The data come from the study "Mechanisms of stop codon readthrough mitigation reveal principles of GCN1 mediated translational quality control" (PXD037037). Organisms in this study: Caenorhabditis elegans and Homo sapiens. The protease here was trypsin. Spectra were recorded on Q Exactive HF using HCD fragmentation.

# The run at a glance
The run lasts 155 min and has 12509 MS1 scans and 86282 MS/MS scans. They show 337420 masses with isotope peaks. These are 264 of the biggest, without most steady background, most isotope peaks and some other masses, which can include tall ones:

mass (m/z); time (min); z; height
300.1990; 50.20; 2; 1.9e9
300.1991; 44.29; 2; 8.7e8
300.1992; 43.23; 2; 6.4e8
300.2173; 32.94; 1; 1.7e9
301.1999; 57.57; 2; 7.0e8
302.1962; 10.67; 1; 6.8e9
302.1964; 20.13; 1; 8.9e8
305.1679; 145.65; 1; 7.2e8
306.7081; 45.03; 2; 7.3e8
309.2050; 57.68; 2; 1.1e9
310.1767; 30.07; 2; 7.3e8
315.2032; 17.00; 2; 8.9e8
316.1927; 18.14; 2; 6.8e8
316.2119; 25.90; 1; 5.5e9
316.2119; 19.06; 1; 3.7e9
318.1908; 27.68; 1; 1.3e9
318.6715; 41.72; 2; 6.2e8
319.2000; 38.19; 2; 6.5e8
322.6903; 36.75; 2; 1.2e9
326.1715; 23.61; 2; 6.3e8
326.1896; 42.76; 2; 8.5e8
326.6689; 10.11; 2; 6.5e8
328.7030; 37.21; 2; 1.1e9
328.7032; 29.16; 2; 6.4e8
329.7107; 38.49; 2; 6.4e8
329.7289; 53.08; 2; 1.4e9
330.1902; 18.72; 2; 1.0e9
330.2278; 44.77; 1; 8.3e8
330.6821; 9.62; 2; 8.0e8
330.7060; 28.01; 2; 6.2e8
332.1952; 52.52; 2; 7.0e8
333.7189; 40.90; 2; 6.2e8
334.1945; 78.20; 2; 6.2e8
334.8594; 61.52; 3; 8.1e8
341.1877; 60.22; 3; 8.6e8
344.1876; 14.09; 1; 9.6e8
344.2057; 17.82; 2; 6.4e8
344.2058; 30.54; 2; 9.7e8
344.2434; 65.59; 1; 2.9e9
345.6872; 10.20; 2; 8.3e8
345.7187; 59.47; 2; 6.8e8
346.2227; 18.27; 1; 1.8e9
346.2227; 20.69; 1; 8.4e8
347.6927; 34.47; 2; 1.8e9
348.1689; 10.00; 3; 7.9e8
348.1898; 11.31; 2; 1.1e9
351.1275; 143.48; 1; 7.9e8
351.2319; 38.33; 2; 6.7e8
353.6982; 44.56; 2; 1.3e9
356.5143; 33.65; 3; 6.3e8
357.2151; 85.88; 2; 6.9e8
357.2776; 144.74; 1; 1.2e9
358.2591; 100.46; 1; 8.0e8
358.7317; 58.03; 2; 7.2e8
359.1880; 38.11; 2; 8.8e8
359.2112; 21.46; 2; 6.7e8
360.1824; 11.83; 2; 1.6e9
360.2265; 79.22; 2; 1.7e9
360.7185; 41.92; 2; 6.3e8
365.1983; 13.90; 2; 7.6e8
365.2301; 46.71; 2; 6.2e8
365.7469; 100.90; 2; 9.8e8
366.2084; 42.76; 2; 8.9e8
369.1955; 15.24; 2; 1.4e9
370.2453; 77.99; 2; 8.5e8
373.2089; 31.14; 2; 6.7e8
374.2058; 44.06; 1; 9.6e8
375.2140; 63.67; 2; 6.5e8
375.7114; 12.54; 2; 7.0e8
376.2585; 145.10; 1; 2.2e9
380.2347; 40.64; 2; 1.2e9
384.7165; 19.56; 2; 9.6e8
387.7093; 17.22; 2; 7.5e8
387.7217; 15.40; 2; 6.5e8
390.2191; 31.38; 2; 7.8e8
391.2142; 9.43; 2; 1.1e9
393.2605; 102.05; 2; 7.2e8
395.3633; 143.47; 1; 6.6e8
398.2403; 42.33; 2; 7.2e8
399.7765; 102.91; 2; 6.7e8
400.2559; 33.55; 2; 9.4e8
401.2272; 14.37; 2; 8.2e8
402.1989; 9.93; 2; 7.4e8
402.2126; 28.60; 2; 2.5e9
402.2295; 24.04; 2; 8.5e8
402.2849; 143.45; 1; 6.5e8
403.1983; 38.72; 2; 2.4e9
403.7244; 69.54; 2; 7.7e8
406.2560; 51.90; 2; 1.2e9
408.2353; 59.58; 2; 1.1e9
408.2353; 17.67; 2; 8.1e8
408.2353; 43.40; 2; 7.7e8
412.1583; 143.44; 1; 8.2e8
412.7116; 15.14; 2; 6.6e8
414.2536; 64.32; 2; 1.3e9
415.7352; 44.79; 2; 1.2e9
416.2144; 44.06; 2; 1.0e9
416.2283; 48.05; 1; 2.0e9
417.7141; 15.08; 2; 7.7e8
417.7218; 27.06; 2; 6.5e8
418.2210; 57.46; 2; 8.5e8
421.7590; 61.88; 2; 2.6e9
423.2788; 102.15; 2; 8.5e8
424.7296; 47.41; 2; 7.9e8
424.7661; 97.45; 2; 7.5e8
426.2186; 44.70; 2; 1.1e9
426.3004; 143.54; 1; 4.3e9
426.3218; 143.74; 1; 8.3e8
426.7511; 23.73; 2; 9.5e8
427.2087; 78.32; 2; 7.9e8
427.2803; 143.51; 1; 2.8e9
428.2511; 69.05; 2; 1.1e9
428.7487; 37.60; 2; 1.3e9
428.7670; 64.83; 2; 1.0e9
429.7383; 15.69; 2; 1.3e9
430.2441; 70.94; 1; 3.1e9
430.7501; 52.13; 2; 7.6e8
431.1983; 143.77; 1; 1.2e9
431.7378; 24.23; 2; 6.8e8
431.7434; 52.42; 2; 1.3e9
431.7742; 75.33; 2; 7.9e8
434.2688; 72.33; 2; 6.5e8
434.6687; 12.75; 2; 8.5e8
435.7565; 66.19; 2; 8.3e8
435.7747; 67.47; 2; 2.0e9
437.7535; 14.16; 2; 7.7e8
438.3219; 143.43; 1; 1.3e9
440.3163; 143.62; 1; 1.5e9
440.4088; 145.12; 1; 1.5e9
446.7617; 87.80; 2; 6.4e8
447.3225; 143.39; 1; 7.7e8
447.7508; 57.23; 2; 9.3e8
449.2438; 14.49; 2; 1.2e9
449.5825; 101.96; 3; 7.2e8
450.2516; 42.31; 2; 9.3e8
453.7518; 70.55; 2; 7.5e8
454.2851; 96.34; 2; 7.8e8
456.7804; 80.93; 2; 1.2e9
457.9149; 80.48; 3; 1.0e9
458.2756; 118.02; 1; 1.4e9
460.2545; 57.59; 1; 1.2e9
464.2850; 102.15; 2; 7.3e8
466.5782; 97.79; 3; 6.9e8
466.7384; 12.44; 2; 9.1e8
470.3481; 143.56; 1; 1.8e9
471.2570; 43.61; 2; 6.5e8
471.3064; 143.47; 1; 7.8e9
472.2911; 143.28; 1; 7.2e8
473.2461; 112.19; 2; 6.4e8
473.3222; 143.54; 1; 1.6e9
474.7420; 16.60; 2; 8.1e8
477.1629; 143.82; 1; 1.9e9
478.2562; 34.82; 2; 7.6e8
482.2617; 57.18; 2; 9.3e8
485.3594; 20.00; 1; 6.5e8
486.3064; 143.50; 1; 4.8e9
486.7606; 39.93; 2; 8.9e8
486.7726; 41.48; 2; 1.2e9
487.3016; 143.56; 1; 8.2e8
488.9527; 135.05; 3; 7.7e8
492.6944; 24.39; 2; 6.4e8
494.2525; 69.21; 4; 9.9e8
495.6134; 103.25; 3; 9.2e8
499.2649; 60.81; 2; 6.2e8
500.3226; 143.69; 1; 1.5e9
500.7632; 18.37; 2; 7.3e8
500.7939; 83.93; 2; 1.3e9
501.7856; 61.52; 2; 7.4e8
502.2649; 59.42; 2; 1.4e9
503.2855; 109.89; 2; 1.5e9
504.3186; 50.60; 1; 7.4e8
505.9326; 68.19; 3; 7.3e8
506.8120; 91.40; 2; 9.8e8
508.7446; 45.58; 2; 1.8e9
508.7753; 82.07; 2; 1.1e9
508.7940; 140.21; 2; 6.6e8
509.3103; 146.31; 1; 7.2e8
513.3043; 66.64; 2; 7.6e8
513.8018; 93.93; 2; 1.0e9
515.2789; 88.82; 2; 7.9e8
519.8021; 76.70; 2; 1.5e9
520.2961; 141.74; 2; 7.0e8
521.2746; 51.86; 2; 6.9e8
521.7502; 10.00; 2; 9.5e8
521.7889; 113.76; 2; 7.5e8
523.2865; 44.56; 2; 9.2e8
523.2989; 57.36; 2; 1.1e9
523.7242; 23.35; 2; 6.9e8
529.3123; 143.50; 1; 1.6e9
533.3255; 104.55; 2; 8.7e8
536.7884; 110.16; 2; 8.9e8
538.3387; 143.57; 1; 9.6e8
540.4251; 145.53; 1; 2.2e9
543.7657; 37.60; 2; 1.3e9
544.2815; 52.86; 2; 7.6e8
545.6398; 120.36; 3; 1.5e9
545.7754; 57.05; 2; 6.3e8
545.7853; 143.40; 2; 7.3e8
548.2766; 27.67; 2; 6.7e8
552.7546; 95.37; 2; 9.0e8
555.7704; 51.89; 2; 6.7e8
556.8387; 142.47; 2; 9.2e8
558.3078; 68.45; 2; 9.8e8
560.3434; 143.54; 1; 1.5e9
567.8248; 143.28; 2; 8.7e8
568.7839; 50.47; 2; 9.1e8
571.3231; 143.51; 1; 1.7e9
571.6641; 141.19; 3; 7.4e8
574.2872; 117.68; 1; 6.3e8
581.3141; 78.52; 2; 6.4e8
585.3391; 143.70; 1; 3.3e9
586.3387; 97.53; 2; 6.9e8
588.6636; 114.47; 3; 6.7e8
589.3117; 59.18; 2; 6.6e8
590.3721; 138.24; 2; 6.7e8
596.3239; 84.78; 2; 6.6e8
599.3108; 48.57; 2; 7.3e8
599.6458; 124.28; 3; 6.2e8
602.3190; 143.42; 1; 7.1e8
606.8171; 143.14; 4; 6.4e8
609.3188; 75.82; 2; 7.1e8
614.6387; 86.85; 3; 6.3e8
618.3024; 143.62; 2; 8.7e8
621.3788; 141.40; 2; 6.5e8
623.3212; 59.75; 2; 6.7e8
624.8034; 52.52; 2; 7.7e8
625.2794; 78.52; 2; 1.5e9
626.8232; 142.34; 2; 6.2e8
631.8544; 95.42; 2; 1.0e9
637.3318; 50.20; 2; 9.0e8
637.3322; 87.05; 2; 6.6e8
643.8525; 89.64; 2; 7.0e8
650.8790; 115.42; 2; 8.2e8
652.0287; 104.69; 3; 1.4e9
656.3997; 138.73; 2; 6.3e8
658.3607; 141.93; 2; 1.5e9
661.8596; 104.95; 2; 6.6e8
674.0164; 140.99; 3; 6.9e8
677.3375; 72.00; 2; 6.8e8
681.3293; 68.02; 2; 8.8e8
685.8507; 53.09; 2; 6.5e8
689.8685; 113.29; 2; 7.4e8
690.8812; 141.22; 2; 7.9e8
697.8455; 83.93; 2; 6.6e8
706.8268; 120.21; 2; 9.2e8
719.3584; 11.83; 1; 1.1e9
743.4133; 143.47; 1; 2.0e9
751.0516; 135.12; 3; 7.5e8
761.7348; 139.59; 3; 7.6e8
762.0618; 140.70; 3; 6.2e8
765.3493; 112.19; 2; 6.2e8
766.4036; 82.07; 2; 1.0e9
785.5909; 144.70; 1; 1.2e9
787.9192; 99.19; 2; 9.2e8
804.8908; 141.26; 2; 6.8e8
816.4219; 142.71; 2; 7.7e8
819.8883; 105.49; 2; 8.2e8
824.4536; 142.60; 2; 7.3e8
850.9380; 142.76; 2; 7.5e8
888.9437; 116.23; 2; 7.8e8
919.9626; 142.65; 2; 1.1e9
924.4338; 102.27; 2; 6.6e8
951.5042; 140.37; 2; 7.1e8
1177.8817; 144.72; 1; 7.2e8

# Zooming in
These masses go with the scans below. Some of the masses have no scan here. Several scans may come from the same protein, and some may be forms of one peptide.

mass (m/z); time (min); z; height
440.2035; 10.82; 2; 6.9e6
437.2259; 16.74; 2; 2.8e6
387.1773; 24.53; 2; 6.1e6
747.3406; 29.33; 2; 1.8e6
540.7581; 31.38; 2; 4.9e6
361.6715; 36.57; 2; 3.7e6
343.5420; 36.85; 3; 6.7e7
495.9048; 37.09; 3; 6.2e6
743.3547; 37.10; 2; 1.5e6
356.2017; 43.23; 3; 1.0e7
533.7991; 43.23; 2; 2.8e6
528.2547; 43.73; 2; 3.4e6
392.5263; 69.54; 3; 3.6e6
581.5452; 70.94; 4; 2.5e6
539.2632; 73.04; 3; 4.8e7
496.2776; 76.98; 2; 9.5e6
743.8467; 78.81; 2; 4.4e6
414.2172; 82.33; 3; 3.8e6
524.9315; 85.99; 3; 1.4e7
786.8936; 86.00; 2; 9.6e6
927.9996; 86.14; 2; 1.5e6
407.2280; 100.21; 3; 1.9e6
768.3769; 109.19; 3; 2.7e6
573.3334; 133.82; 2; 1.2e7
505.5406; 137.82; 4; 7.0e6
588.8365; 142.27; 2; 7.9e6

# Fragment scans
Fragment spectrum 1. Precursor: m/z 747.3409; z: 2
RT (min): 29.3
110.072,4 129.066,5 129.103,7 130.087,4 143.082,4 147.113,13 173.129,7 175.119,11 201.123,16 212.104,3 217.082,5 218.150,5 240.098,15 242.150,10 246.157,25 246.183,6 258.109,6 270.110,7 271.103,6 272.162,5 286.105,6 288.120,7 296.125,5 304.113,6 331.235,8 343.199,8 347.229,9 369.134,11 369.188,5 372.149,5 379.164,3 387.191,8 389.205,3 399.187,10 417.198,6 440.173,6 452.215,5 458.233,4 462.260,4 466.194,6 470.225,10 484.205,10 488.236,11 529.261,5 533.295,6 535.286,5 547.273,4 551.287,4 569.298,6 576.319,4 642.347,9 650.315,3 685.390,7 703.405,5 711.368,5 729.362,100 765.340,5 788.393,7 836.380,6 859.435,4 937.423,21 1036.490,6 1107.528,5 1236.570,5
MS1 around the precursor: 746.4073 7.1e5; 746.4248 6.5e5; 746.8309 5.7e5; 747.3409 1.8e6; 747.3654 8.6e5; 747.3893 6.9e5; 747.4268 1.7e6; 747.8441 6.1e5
Likeliest peptide: EQEAVTADDTATSR - 0.99
Source protein: Kinesin motor domain-containing protein (CELE_T28C6.7, X5M5W2)
Annotation: 937.423 (y9); 240.098 (b2-H2O); 175.119 (y1); 1036.490 (y10); 258.109 (b2); 440.173 (b4-H2O); 836.380 (y8); 1107.528 (y11); 765.340 (y7); 535.286 (y5); 1236.570 (y12); 650.315 (y6)

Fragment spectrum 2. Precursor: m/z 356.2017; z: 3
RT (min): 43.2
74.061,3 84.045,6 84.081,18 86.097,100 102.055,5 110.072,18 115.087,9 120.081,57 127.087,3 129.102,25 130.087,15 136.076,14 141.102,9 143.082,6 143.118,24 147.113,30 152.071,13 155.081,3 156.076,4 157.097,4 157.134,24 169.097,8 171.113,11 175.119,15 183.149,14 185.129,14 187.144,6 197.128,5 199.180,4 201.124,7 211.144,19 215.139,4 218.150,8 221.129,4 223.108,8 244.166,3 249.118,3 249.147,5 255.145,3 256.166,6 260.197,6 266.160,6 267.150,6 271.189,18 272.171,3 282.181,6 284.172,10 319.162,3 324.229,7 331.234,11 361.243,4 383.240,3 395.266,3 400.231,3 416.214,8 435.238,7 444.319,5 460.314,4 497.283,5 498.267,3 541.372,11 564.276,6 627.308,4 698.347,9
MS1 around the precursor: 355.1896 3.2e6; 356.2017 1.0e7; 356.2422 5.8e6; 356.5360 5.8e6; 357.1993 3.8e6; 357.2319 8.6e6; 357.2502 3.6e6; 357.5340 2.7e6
Likeliest peptide: IAALAEDVHK - 0.99
Source protein: Putative alpha-1,3-mannosyl-glycoprotein 2-beta-N-acetylglucosaminyltransferase (gly-13, Q11068)
Annotation: 86.097 (imm L/I); 147.113 (y1); 129.102 (y1-H2O); 157.134 (a2); 110.072 (imm H); 84.081 (imm K-NH3); 130.087 (y1-NH3); 185.129 (b2); 284.172 (y2); 698.347 (y6); 84.045 (imm E-H2O); 256.166 (b3); 266.160 (y2-H2O); 102.055 (imm E); 627.308 (y5); 74.061 (y1²⁺); 383.240 (y3); 498.267 (y4)

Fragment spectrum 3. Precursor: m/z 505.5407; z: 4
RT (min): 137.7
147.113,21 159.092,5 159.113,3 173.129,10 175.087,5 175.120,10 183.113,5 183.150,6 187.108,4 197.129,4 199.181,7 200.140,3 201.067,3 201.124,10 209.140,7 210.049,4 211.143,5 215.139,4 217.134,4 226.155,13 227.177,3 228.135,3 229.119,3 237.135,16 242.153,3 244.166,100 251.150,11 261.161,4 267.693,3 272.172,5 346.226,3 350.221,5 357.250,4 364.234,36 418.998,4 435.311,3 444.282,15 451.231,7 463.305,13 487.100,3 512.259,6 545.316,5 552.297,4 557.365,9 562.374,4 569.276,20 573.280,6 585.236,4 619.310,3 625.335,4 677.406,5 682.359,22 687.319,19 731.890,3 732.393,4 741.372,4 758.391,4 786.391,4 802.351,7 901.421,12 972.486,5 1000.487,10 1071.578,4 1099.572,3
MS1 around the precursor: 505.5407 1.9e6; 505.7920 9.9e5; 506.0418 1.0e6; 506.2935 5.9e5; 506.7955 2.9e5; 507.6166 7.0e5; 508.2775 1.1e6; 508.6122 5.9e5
Likeliest peptide: ILHVVDPFRGDNVLSIPK - 0.99
Source protein: 4Fe-4S ferredoxin-type domain-containing protein (cid-1, Q09409)
Annotation: 244.166 (y2); 364.234 (b3); 682.359 (b12²⁺); 147.113 (y1); 687.319 (int(PFRGDN)); 237.135 (int(HV)); 444.282 (y4); 226.155 (y2-H2O); 463.305 (b4); 251.150 (int(LH)); 173.129 (int(LS-CO)); 201.124 (int(LS)); 557.365 (y5); 209.140 (int(HV-CO)); 199.181 (a2); 451.231 (int(HVVD)); 573.280 (int(PFRGD)); 183.150 (int(IP-CO)); 183.113 (int(LS-H2O)); 677.406 (b6); 350.221 (int(LHV)); 211.143 (int(IP)); 357.250 (y3); 625.335 (b11²⁺); 562.374 (b5); 732.393 (b13²⁺ iso1); 227.177 (b2); 346.226 (b3-H2O); 731.890 (b13²⁺); 435.311 (a4)

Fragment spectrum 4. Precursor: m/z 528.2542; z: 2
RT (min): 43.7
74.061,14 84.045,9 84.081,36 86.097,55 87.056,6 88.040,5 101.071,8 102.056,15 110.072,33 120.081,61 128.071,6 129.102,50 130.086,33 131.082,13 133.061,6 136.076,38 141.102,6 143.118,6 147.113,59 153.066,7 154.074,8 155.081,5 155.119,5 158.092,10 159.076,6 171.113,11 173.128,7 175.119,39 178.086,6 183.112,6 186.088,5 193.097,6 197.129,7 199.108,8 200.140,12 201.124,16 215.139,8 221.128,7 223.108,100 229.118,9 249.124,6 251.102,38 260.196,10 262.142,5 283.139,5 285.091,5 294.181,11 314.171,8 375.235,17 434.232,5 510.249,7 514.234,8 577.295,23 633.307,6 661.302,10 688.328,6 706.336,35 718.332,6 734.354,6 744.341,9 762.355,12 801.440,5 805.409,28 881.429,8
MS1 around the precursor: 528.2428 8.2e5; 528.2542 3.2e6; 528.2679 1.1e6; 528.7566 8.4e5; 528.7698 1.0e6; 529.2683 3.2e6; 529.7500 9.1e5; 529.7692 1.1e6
Likeliest peptide: SYVESDSLR - 0.99
Source protein: Helicase SKI2W (skih-2, Q19103)
Annotation: 223.108 (a2); 86.097 (imm L/I); 175.119 (y1); 136.076 (imm Y); 251.102 (b2); 706.336 (y6); 805.409 (y7); 577.295 (y5); 375.235 (y3); 102.056 (imm E); 158.092 (y1-NH3); 84.045 (imm E-H2O); 688.328 (y6-H2O); 88.040 (imm D)

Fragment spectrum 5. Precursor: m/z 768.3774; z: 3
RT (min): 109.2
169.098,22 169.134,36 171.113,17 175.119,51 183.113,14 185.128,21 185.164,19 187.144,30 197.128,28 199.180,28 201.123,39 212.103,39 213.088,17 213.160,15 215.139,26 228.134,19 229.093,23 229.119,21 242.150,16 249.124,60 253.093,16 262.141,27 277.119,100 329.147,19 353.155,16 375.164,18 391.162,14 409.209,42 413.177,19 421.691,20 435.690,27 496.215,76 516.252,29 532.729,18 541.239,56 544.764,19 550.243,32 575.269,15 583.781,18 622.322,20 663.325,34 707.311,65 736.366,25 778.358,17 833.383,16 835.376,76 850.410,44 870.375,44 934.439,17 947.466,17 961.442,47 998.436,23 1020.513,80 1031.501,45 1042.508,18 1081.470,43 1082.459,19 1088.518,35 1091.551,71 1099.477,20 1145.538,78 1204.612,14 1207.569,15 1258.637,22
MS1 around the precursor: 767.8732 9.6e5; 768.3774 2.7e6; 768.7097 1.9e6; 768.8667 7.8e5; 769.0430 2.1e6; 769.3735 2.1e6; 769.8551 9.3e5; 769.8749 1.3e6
Likeliest peptide: AATHDPNYQTLAGLNNNVFDK - 0.99
Source protein: Collagen triple helix repeat protein (CELE_F42H11.1, G5EBJ0)
Annotation: 1020.513 (y9); 496.215 (b5); 1091.551 (y10); 707.311 (b7); 541.239 (b10-H2O²⁺); 850.410 (y7); 870.375 (b8); 1081.470 (b10-H2O); 409.209 (y3); 550.243 (b10²⁺); 435.690 (b8²⁺); 262.141 (y2); 736.366 (y6); 998.436 (b9); 1099.477 (b10); 622.322 (y5); 1082.459 (b10-NH3); 375.164 (int(PNY)); 242.150 (int(LAG)); 833.383 (y7-NH3)

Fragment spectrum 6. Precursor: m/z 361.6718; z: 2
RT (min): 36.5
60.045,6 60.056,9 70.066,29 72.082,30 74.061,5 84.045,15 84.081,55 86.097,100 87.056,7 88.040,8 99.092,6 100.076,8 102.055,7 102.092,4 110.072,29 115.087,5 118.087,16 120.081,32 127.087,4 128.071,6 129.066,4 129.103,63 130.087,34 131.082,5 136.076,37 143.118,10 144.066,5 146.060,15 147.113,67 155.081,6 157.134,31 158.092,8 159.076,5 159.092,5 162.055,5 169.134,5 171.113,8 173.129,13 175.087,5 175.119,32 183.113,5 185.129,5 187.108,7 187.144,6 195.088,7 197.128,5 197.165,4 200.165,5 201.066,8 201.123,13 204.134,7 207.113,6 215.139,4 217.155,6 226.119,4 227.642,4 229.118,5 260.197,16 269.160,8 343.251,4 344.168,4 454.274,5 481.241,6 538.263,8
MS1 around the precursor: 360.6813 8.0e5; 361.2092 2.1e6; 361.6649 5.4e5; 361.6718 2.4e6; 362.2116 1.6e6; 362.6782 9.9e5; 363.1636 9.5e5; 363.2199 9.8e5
Likeliest peptide: unidentified

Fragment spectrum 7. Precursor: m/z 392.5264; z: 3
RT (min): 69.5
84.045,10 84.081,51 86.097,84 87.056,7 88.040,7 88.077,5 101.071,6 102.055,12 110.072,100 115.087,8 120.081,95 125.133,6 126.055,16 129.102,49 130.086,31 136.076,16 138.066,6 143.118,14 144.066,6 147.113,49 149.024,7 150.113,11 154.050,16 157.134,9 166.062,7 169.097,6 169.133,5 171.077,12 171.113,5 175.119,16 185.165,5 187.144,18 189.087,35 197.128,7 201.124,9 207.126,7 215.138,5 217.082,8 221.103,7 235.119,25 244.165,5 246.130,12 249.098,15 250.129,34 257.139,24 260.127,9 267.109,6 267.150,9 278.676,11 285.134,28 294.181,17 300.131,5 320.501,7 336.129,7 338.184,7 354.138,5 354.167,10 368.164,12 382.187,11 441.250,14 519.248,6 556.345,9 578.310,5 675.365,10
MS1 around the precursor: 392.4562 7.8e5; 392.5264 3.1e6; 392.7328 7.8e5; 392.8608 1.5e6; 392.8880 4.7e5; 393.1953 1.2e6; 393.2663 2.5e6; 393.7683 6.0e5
Likeliest peptide: SEHFPHFFK - 0.99
Source protein: Intron-binding protein aquarius (emb-4, Q9U1Q7)
Annotation: 110.072 (imm H); 120.081 (imm F); 84.081 (imm K-NH3); 129.102 (y1-H2O); 147.113 (y1); 189.087 (a2); 130.086 (y1-NH3); 294.181 (y2); 441.250 (y3); 368.164 (b6²⁺); 102.055 (imm E); 382.187 (int(HFP)); 84.045 (imm E-H2O); 675.365 (y5); 217.082 (b2); 320.501 (y7³⁺); 336.129 (b3-H2O); 338.184 (y5²⁺); 519.248 (int(HFPH)); 578.310 (y4); 354.138 (b3)

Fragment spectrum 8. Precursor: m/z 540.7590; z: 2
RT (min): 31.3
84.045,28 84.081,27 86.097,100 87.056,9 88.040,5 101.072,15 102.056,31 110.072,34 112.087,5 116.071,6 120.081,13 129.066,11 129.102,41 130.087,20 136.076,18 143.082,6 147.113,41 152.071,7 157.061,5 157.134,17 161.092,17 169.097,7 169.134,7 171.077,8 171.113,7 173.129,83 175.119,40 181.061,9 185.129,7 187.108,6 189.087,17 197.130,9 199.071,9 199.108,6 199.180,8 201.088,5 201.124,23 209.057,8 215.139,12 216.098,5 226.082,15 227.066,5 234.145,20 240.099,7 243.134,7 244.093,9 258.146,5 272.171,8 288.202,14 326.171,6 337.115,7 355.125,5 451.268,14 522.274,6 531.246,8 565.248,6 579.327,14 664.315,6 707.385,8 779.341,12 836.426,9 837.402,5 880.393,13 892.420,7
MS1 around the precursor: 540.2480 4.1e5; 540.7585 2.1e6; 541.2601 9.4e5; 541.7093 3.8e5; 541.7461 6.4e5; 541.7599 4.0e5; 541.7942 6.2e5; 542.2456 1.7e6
Likeliest peptide: TSIDVDSESK - 0.90
Annotation: 86.097 (imm L/I); 129.102 (y1-H2O); 147.113 (y1); 102.056 (imm E); 84.045 (imm E-H2O); 84.081 (imm K-NH3); 130.087 (y1-NH3); 234.145 (y2); 161.092 (a2); 189.087 (b2); 779.341 (y7); 171.077 (b2-H2O); 892.420 (y8); 664.315 (y6); 565.248 (y5); 88.040 (imm D)

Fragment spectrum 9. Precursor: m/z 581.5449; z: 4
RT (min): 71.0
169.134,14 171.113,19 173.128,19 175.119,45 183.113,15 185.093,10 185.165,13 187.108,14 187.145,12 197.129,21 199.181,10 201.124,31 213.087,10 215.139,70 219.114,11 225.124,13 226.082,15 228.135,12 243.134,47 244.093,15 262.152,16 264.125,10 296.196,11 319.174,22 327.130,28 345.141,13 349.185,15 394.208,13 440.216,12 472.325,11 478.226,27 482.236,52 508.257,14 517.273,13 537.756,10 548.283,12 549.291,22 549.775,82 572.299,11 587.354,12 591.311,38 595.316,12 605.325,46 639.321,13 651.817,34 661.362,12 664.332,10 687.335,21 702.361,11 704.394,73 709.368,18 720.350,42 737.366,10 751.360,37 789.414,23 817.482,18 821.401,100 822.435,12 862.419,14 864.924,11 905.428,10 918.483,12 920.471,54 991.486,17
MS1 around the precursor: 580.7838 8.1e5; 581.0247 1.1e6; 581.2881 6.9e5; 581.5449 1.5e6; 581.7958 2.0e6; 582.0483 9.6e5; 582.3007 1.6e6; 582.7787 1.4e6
Likeliest peptide: IDTQHRDAIHDAQLNIYGSR - 0.98
Source protein: Protein SEC13 homolog (npp-20, Q9N4A7)
Annotation: 482.236 (y4); 175.119 (y1); 751.360 (b13²⁺); 651.817 (b11²⁺); 201.124 (a2); 327.130 (int(DTQ-H2O)); 319.174 (y3); 687.335 (b12²⁺); 709.368 (y6); 262.152 (y2); 345.141 (int(DTQ)); 595.316 (y5); 822.435 (y7); 440.216 (b4-H2O); 864.924 (b15²⁺); 737.366 (y19³⁺)

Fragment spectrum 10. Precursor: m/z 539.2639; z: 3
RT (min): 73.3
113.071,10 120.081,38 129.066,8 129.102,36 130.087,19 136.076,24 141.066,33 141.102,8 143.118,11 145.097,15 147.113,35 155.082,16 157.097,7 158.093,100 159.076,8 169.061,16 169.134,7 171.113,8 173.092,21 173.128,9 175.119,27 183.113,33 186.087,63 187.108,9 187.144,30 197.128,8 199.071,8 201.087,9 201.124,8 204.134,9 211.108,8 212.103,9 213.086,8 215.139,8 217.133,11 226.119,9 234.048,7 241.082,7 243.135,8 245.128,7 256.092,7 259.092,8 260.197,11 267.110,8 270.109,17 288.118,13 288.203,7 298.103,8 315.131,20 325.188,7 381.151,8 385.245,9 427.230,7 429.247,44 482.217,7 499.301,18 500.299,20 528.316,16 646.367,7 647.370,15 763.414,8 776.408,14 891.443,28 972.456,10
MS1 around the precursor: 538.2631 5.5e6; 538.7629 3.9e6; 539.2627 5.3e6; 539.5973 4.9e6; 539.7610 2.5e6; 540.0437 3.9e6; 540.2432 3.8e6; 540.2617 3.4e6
Likeliest peptide: unidentified

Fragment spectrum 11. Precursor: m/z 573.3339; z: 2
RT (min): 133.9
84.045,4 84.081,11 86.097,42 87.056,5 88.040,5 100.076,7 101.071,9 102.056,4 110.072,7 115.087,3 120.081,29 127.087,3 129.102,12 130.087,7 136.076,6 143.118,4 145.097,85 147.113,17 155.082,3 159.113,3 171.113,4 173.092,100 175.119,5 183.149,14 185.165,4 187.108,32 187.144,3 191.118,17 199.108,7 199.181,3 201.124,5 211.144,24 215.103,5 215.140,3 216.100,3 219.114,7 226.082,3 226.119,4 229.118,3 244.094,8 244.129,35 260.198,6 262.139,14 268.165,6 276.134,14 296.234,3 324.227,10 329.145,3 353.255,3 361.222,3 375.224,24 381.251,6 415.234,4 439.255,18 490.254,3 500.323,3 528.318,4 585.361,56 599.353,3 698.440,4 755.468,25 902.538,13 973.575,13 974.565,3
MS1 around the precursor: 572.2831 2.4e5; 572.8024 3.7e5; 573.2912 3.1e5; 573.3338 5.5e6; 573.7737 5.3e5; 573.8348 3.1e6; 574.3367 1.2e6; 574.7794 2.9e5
Likeliest peptide: TAAFGLPIIDK - 0.99
Source protein: DEAD-box ATP-dependent RNA helicase rde-12 (rde-12, P90897)
Annotation: 173.092 (b2); 145.097 (a2); 585.361 (y5); 86.097 (imm L/I); 244.129 (b3); 120.081 (imm F); 755.468 (y7); 375.224 (y3); 211.144 (int(LP)); 439.255 (int(PIID)); 191.118 (int(AF-CO)); 147.113 (y1); 183.149 (int(LP-CO)); 276.134 (int(AFG)); 262.139 (y2); 902.538 (y8); 973.575 (y9); 129.102 (y1-H2O); 84.081 (imm K-NH3); 324.227 (int(LPI)); 130.087 (y1-NH3); 219.114 (int(AF)); 268.165 (int(GLP)); 381.251 (int(GLPI)); 88.040 (imm D); 201.124 (int(ID-CO)); 698.440 (y6); 415.234 (int(FGLP)); 143.118 (int(GL-CO)); 226.119 (b3-H2O); 171.113 (int(GL)); 155.082 (b2-H2O); 229.118 (int(ID))

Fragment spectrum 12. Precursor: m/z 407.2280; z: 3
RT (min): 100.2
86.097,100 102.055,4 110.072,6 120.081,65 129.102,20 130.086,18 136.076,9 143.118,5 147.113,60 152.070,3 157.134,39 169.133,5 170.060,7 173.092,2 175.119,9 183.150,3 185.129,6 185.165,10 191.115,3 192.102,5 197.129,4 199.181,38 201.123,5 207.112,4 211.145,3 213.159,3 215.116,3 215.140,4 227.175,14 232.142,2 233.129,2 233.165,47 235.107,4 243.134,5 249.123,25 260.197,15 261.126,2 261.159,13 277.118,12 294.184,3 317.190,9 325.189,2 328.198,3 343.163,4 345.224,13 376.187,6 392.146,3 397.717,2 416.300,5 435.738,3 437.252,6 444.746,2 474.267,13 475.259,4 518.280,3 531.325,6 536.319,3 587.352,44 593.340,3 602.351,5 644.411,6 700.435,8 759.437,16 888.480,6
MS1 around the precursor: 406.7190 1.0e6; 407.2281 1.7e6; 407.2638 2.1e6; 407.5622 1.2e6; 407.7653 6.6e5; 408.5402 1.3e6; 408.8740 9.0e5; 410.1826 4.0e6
Likeliest peptide: AIFEDIDRLK - 0.99
Source protein: Kinesin motor domain-containing protein (CELE_T28C6.7, X5M5W2)
Annotation: 86.097 (imm L/I); 120.081 (imm F); 147.113 (y1); 233.165 (int(IF-CO)); 157.134 (a2); 249.123 (int(FE-CO)); 129.102 (y1-H2O); 130.086 (y1-NH3); 759.437 (y6); 260.197 (y2); 261.159 (int(IF)); 277.118 (int(FE)); 644.411 (y5); 531.325 (y4); 888.480 (y7); 185.129 (b2); 416.300 (y3); 102.055 (imm E); 435.738 (y7-H2O²⁺); 518.280 (y8²⁺); 392.146 (int(FED)); 444.746 (y7²⁺)

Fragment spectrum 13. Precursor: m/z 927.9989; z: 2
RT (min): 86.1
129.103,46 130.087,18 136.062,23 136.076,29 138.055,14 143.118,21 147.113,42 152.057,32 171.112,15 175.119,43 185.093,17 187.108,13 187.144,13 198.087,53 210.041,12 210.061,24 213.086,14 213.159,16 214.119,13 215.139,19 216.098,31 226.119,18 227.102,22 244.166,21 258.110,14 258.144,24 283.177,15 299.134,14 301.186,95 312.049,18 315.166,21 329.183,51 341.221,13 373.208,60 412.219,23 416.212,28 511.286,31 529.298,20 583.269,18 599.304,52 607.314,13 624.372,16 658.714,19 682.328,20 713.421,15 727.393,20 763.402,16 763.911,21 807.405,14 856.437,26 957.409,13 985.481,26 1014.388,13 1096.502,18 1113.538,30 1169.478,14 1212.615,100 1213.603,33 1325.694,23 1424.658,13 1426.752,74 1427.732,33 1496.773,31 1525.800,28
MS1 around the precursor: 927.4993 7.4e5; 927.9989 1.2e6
Likeliest peptide: ASGIVTIVQEEKPEPEK isolated at M+1 - 0.99
Source protein: RNA helicase (ddx-46, Q965K2)
Annotation: 1212.615 (y10); 301.186 (a4); 1426.752 (y12); 373.208 (y3); 198.087 (b3-H2O); 599.304 (y5); 329.183 (b4); 129.103 (y1-H2O); 147.113 (y1); 511.286 (b6-H2O); 216.098 (b3); 1113.538 (y9); 1525.800 (y13); 856.437 (y7); 985.481 (y8); 258.144 (y2-H2O); 1325.694 (y11); 227.102 (int(PE)); 143.118 (int(GI-CO)); 529.298 (b6); 727.393 (y6); 215.139 (int(TI)); 1096.502 (y9-NH3); 130.087 (y1-NH3); 624.372 (b7-H2O); 763.402 (y13²⁺); 213.159 (int(IV)); 171.112 (int(GI)); 258.110 (int(QE)); 187.144 (int(TI-CO))

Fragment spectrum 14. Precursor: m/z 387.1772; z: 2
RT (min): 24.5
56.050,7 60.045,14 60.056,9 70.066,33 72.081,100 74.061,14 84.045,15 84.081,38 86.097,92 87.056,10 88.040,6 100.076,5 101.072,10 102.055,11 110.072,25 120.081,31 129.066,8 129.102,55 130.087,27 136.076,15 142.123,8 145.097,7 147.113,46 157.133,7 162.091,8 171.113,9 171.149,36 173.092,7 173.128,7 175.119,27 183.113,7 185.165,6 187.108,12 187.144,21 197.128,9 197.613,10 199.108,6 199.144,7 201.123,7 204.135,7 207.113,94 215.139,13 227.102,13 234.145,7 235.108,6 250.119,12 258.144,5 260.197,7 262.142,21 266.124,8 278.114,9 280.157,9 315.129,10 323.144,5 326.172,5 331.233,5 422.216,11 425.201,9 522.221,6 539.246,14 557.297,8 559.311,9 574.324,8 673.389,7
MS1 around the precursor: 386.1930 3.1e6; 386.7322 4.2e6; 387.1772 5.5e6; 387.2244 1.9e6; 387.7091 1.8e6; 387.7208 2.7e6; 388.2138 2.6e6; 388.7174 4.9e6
Likeliest peptide: not identified

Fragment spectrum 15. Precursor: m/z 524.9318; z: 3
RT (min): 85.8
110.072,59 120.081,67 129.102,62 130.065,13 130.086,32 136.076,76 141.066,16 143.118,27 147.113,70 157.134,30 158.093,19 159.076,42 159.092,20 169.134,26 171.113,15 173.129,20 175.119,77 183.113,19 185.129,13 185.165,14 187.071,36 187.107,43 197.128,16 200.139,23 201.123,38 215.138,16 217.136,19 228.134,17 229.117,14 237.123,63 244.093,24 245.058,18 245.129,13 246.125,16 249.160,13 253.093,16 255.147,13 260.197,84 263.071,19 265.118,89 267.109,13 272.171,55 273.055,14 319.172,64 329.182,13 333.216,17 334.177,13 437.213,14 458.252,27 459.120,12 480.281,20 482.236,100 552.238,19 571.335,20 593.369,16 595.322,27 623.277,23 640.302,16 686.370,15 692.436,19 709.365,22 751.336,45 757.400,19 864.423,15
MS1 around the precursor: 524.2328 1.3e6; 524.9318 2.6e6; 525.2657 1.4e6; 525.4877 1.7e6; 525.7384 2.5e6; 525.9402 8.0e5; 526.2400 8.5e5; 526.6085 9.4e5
Relative to scan 9, this peptide measures about 750.38 Da lighter. Shared peaks include scan 9's y1, y3, y4, y5 and y6.
Likeliest peptide: DAIHDAQLNIYGSR - 0.99
Source protein: Protein SEC13 homolog (npp-20, Q9N4A7)
Annotation: 482.236 (y4); 175.119 (y1); 136.076 (imm Y); 319.172 (y3); 110.072 (imm H); 751.336 (b7); 159.076 (a2); 187.071 (b2); 595.322 (y5); 623.277 (b6); 709.365 (y6); 552.238 (b5); 158.093 (y1-NH3); 864.423 (b8); 437.213 (b4); 334.177 (int(IYG))

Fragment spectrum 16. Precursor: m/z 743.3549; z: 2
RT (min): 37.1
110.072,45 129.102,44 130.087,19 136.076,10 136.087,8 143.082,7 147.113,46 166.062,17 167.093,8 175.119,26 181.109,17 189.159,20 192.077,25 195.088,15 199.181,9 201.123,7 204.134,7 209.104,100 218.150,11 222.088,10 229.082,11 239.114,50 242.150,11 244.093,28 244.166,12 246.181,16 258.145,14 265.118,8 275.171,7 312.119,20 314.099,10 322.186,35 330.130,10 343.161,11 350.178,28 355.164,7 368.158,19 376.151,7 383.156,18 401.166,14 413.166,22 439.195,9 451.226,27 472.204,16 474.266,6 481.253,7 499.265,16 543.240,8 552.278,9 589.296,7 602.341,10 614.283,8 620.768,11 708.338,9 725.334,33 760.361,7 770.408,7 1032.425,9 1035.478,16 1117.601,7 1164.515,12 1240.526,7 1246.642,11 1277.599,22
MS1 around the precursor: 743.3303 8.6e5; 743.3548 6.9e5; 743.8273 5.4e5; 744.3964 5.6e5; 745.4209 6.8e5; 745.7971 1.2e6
Likeliest peptide: AHLESSTHFDDVK - 0.99
Source protein: 4Fe-4S ferredoxin-type domain-containing protein (cid-1, Q09409)
Annotation: 209.104 (b2); 147.113 (y1); 110.072 (imm H); 129.102 (y1-H2O); 322.186 (b3); 451.226 (b4); 1277.599 (y11); 130.087 (y1-NH3); 181.109 (a2); 246.181 (y2); 1035.478 (y9); 1164.515 (y10); 620.768 (b11²⁺); 330.130 (int(DDV)); 708.338 (b7-H2O); 760.361 (y6); 1240.526 (b11)

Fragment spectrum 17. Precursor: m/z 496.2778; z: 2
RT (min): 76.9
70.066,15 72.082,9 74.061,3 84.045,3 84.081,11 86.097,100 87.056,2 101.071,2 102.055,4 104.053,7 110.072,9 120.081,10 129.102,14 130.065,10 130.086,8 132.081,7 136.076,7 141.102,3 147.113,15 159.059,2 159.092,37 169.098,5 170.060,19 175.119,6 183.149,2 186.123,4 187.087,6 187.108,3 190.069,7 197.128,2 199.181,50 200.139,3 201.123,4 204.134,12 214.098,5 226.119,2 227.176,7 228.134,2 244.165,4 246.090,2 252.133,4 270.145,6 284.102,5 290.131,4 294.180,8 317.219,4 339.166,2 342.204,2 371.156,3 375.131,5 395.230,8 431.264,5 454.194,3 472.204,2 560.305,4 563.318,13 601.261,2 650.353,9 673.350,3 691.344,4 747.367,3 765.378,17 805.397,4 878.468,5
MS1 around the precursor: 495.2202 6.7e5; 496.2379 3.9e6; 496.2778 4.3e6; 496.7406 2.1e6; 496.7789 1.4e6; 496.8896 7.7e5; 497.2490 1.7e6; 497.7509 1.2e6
Likeliest peptide: LLDSPATFK - 0.99
Source protein: Protein DDI1 homolog 1 (ddi-1, Q17569)
Annotation: 86.097 (imm L/I); 199.181 (a2); 765.378 (y7); 147.113 (y1); 70.066 (imm P); 129.102 (y1-H2O); 563.318 (y5); 84.081 (imm K-NH3); 120.081 (imm F); 650.353 (y6); 395.230 (y3); 294.180 (y2); 130.086 (y1-NH3); 227.176 (b2); 270.145 (int(PAT)); 878.468 (y8); 169.098 (int(PA)); 252.133 (int(PAT-H2O)); 371.156 (int(DSPA)); 747.367 (y7-H2O); 141.102 (int(PA-CO)); 74.061 (imm T); 342.204 (b3)

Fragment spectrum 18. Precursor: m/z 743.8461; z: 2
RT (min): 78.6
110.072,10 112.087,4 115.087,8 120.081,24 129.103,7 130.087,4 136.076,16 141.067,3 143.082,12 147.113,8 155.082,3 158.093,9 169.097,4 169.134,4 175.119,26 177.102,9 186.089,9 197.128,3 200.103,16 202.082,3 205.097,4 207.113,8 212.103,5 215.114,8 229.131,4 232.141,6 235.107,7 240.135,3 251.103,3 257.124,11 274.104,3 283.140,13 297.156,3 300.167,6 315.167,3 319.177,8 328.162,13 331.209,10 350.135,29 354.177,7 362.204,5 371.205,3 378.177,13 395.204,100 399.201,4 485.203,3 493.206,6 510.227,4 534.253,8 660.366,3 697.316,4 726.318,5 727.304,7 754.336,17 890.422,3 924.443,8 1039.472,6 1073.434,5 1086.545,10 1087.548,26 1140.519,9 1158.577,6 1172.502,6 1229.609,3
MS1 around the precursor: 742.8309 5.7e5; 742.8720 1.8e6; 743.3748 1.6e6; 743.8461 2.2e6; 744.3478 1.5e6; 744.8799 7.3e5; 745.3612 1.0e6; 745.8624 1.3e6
Likeliest peptide: unassigned
A peptide near this m/z would explain some peaks: GGAAAAPVDDTIDVGR, charge 2, m/z 742.87; its peaks: 175.119 (y1); 186.089 (b3); 232.141 (y2); 257.124 (b4); 328.162 (b5); 331.209 (y3); 399.201 (b6); 660.366 (y6); 890.422 (y8); 1086.545 (y10)

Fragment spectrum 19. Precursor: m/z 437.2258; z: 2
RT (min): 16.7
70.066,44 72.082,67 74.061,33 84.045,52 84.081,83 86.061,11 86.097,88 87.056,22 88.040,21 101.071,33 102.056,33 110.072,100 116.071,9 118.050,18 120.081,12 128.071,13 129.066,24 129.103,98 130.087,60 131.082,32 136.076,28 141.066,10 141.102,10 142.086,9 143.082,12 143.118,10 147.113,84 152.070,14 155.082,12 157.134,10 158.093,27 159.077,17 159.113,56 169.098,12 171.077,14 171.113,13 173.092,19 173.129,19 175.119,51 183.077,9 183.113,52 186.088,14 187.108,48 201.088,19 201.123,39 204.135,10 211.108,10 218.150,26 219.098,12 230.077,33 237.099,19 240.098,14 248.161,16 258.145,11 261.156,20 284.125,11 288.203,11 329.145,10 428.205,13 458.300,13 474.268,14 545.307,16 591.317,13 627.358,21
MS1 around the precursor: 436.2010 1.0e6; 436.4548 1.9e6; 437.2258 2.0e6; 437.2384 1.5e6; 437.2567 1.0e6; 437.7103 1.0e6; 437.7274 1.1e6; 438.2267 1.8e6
Likeliest peptide: DNVAGGVGGK - 0.85 / something else - 0.15
Source protein: Uncharacterized protein (B0205.10, O61747)
Annotation: 129.103 (y1-H2O); 147.113 (y1); 84.081 (imm K-NH3); 72.082 (imm V); 130.087 (y1-NH3); 187.108 (y2-NH3); 230.077 (b2); 87.056 (imm N); 88.040 (a1); 261.156 (y3); 545.307 (y7); 474.268 (y6); 186.088 (int(AGG)); 204.135 (y2); 329.145 (b3)

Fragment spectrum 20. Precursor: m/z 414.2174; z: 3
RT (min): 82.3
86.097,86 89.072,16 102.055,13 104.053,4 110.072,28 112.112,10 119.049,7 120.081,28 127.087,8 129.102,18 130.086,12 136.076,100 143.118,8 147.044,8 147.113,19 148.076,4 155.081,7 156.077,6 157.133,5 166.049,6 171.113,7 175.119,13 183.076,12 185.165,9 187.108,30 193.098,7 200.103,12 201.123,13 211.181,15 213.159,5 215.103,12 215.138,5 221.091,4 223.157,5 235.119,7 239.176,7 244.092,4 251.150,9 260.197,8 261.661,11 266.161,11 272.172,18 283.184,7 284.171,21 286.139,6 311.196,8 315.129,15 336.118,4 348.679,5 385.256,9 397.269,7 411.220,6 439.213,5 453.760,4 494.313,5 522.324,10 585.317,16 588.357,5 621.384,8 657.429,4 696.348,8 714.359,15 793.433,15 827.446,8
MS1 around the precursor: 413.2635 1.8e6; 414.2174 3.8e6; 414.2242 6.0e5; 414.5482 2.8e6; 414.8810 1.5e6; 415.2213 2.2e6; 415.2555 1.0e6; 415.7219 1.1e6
Likeliest peptide: AQDVIEGMLHK - 0.99
Source protein: MRH domain-containing protein (CELE_F48E8.4, Q09396)
Annotation: 86.097 (imm L/I); 110.072 (imm H); 284.171 (y2); 147.113 (y1); 129.102 (y1-H2O); 585.317 (y5); 315.129 (b3); 714.359 (y6); 102.055 (imm E); 183.076 (b2-NH3); 200.103 (b2); 130.086 (y1-NH3); 266.161 (y2-H2O); 696.348 (y6-H2O); 827.446 (y7); 348.679 (y6-H2O²⁺); 439.213 (int(GMLH)); 104.053 (imm M)
Probable second peptide in the scan: YGDIGDVHIPR, charge 3, m/z 414.55; its peaks: 175.119 (y1); 221.091 (b2); 272.172 (y2); 336.118 (b3); 385.256 (y3); 621.384 (y5); 793.433 (y7)

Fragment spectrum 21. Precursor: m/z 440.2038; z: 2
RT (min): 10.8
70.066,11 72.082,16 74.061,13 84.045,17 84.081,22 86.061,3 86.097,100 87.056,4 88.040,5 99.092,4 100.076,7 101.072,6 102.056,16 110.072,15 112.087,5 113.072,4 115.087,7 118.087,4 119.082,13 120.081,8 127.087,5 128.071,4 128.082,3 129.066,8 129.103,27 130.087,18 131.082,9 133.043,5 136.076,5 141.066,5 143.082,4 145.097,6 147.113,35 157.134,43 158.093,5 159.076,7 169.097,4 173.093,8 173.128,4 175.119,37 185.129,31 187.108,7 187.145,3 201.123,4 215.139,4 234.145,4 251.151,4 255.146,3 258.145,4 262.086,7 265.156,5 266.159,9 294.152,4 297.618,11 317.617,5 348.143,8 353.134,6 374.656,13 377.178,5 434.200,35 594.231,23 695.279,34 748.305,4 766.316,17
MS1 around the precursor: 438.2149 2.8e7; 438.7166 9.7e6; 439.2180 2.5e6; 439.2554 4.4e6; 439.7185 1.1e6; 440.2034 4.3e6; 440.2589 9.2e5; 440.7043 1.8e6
Likeliest peptide: LATC(cam)GSDR - 0.99
Source protein: Protein SEC13 homolog (npp-20, Q9N4A7)
Annotation: 86.097 (imm L/I); 157.134 (a2); 175.119 (y1); 434.200 (y4); 695.279 (y6); 185.129 (b2); 594.231 (y5); 766.316 (y7); 374.656 (y7-H2O²⁺); 74.061 (imm T); 297.618 (y5²⁺); 173.093 (int(AT)); 348.143 (y6²⁺); 262.086 (int(TC(cam))); 145.097 (int(AT-CO)); 88.040 (imm D); 158.093 (y1-NH3); 377.178 (y3); 112.087 (imm R-NH3); 133.043 (imm C(cam)); 748.305 (y7-H2O)

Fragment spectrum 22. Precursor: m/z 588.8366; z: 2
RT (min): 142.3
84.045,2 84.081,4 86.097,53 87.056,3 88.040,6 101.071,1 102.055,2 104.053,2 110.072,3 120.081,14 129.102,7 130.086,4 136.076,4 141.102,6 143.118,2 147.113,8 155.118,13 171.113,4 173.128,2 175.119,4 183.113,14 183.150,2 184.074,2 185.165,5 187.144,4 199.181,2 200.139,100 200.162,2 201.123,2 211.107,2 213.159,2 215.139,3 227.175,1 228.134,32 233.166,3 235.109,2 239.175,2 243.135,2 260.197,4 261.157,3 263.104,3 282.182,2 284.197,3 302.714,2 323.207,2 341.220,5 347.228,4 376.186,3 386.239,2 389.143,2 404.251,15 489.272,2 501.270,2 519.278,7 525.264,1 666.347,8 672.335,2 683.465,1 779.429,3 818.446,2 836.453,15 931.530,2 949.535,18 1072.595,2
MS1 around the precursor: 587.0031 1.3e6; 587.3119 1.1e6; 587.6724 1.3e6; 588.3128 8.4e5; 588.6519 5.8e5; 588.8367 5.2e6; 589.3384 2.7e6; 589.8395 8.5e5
Likeliest peptide: NILGLFDGSLK - 0.99
Source protein: MRH domain-containing protein (CELE_F48E8.4, Q09396)
Annotation: 200.139 (a2); 86.097 (imm L/I); 228.134 (b2); 949.535 (y9); 836.453 (y8); 404.251 (y4); 183.113 (int(SL-H2O)); 120.081 (imm F); 666.347 (y6); 147.113 (y1); 129.102 (y1-H2O); 519.278 (y5); 88.040 (imm D); 341.220 (b3); 260.197 (y2); 171.113 (int(LG)); 130.086 (y1-NH3); 347.228 (y3); 84.081 (imm K-NH3); 779.429 (y7); 87.056 (a1); 376.186 (int(LFD)); 284.197 (int(ILG)); 263.104 (int(FD)); 199.181 (int(IL-CO)); 818.446 (y8-H2O); 501.270 (y5-H2O); 386.239 (y4-H2O); 201.123 (int(SL)); 931.530 (y9-H2O); 211.107 (b2-NH3); 143.118 (int(LG-CO)); 235.109 (int(FD-CO)); 323.207 (b3-H2O); 173.128 (int(SL-CO)); 227.175 (int(IL))

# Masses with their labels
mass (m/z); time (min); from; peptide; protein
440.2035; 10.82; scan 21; LATC(cam)GSDR; npp-20
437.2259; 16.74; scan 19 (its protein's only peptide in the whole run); DNVAGGVGGK; Uncharacterized protein (O61747) (rests on one peptide)
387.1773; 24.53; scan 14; no label; -
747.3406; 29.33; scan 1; EQEAVTADDTATSR; Kinesin motor domain-containing protein (X5M5W2)
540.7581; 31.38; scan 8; TSIDVDSESK; -
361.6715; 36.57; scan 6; no label; -
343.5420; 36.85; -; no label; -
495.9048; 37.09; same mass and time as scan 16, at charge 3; AHLESSTHFDDVK; cid-1
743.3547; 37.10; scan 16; AHLESSTHFDDVK; cid-1
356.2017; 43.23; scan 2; IAALAEDVHK; gly-13
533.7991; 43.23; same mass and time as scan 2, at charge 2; IAALAEDVHK; gly-13
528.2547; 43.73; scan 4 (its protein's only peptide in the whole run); SYVESDSLR; skih-2 (rests on one peptide)
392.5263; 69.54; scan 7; SEHFPHFFK; emb-4
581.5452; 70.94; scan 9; IDTQHRDAIHDAQLNIYGSR; npp-20
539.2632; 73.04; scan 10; no label; -
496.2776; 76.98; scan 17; LLDSPATFK; ddi-1
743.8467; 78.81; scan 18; no label; -
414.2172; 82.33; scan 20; AQDVIEGMLHK; MRH domain-containing protein (Q09396)
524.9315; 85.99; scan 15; DAIHDAQLNIYGSR; npp-20
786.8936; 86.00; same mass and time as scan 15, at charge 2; DAIHDAQLNIYGSR; npp-20
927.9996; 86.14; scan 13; ASGIVTIVQEEKPEPEK isolated at M+1; ddx-46
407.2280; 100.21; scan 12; AIFEDIDRLK; Kinesin motor domain-containing protein (X5M5W2)
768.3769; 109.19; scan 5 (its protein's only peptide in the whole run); AATHDPNYQTLAGLNNNVFDK; Collagen triple helix repeat protein (G5EBJ0) (rests on one peptide)
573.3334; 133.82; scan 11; TAAFGLPIIDK; rde-12
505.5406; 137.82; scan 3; ILHVVDPFRGDNVLSIPK; cid-1
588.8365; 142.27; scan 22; NILGLFDGSLK; MRH domain-containing protein (Q09396)

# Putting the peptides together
- Scans 1 and 12: 2 peptides of Kinesin motor domain-containing protein (CELE_T28C6.7, X5M5W2). These scans cover residues 367-376 and 877-890 of its 2318 residues.
- Scans 3 and 16: 2 peptides of 4Fe-4S ferredoxin-type domain-containing protein (cid-1, Q09409). These scans cover residues 289-301 and 614-631 of its 1425 residues.
- Scans 9, 15 and 21: 3 peptides of Protein SEC13 homolog (npp-20, Q9N4A7). These scans cover residues 8-35 of its 313 residues.
- Scans 20 and 22: 2 peptides of MRH domain-containing protein (CELE_F48E8.4, Q09396). These scans cover residues 158-168 and 497-507 of its 905 residues.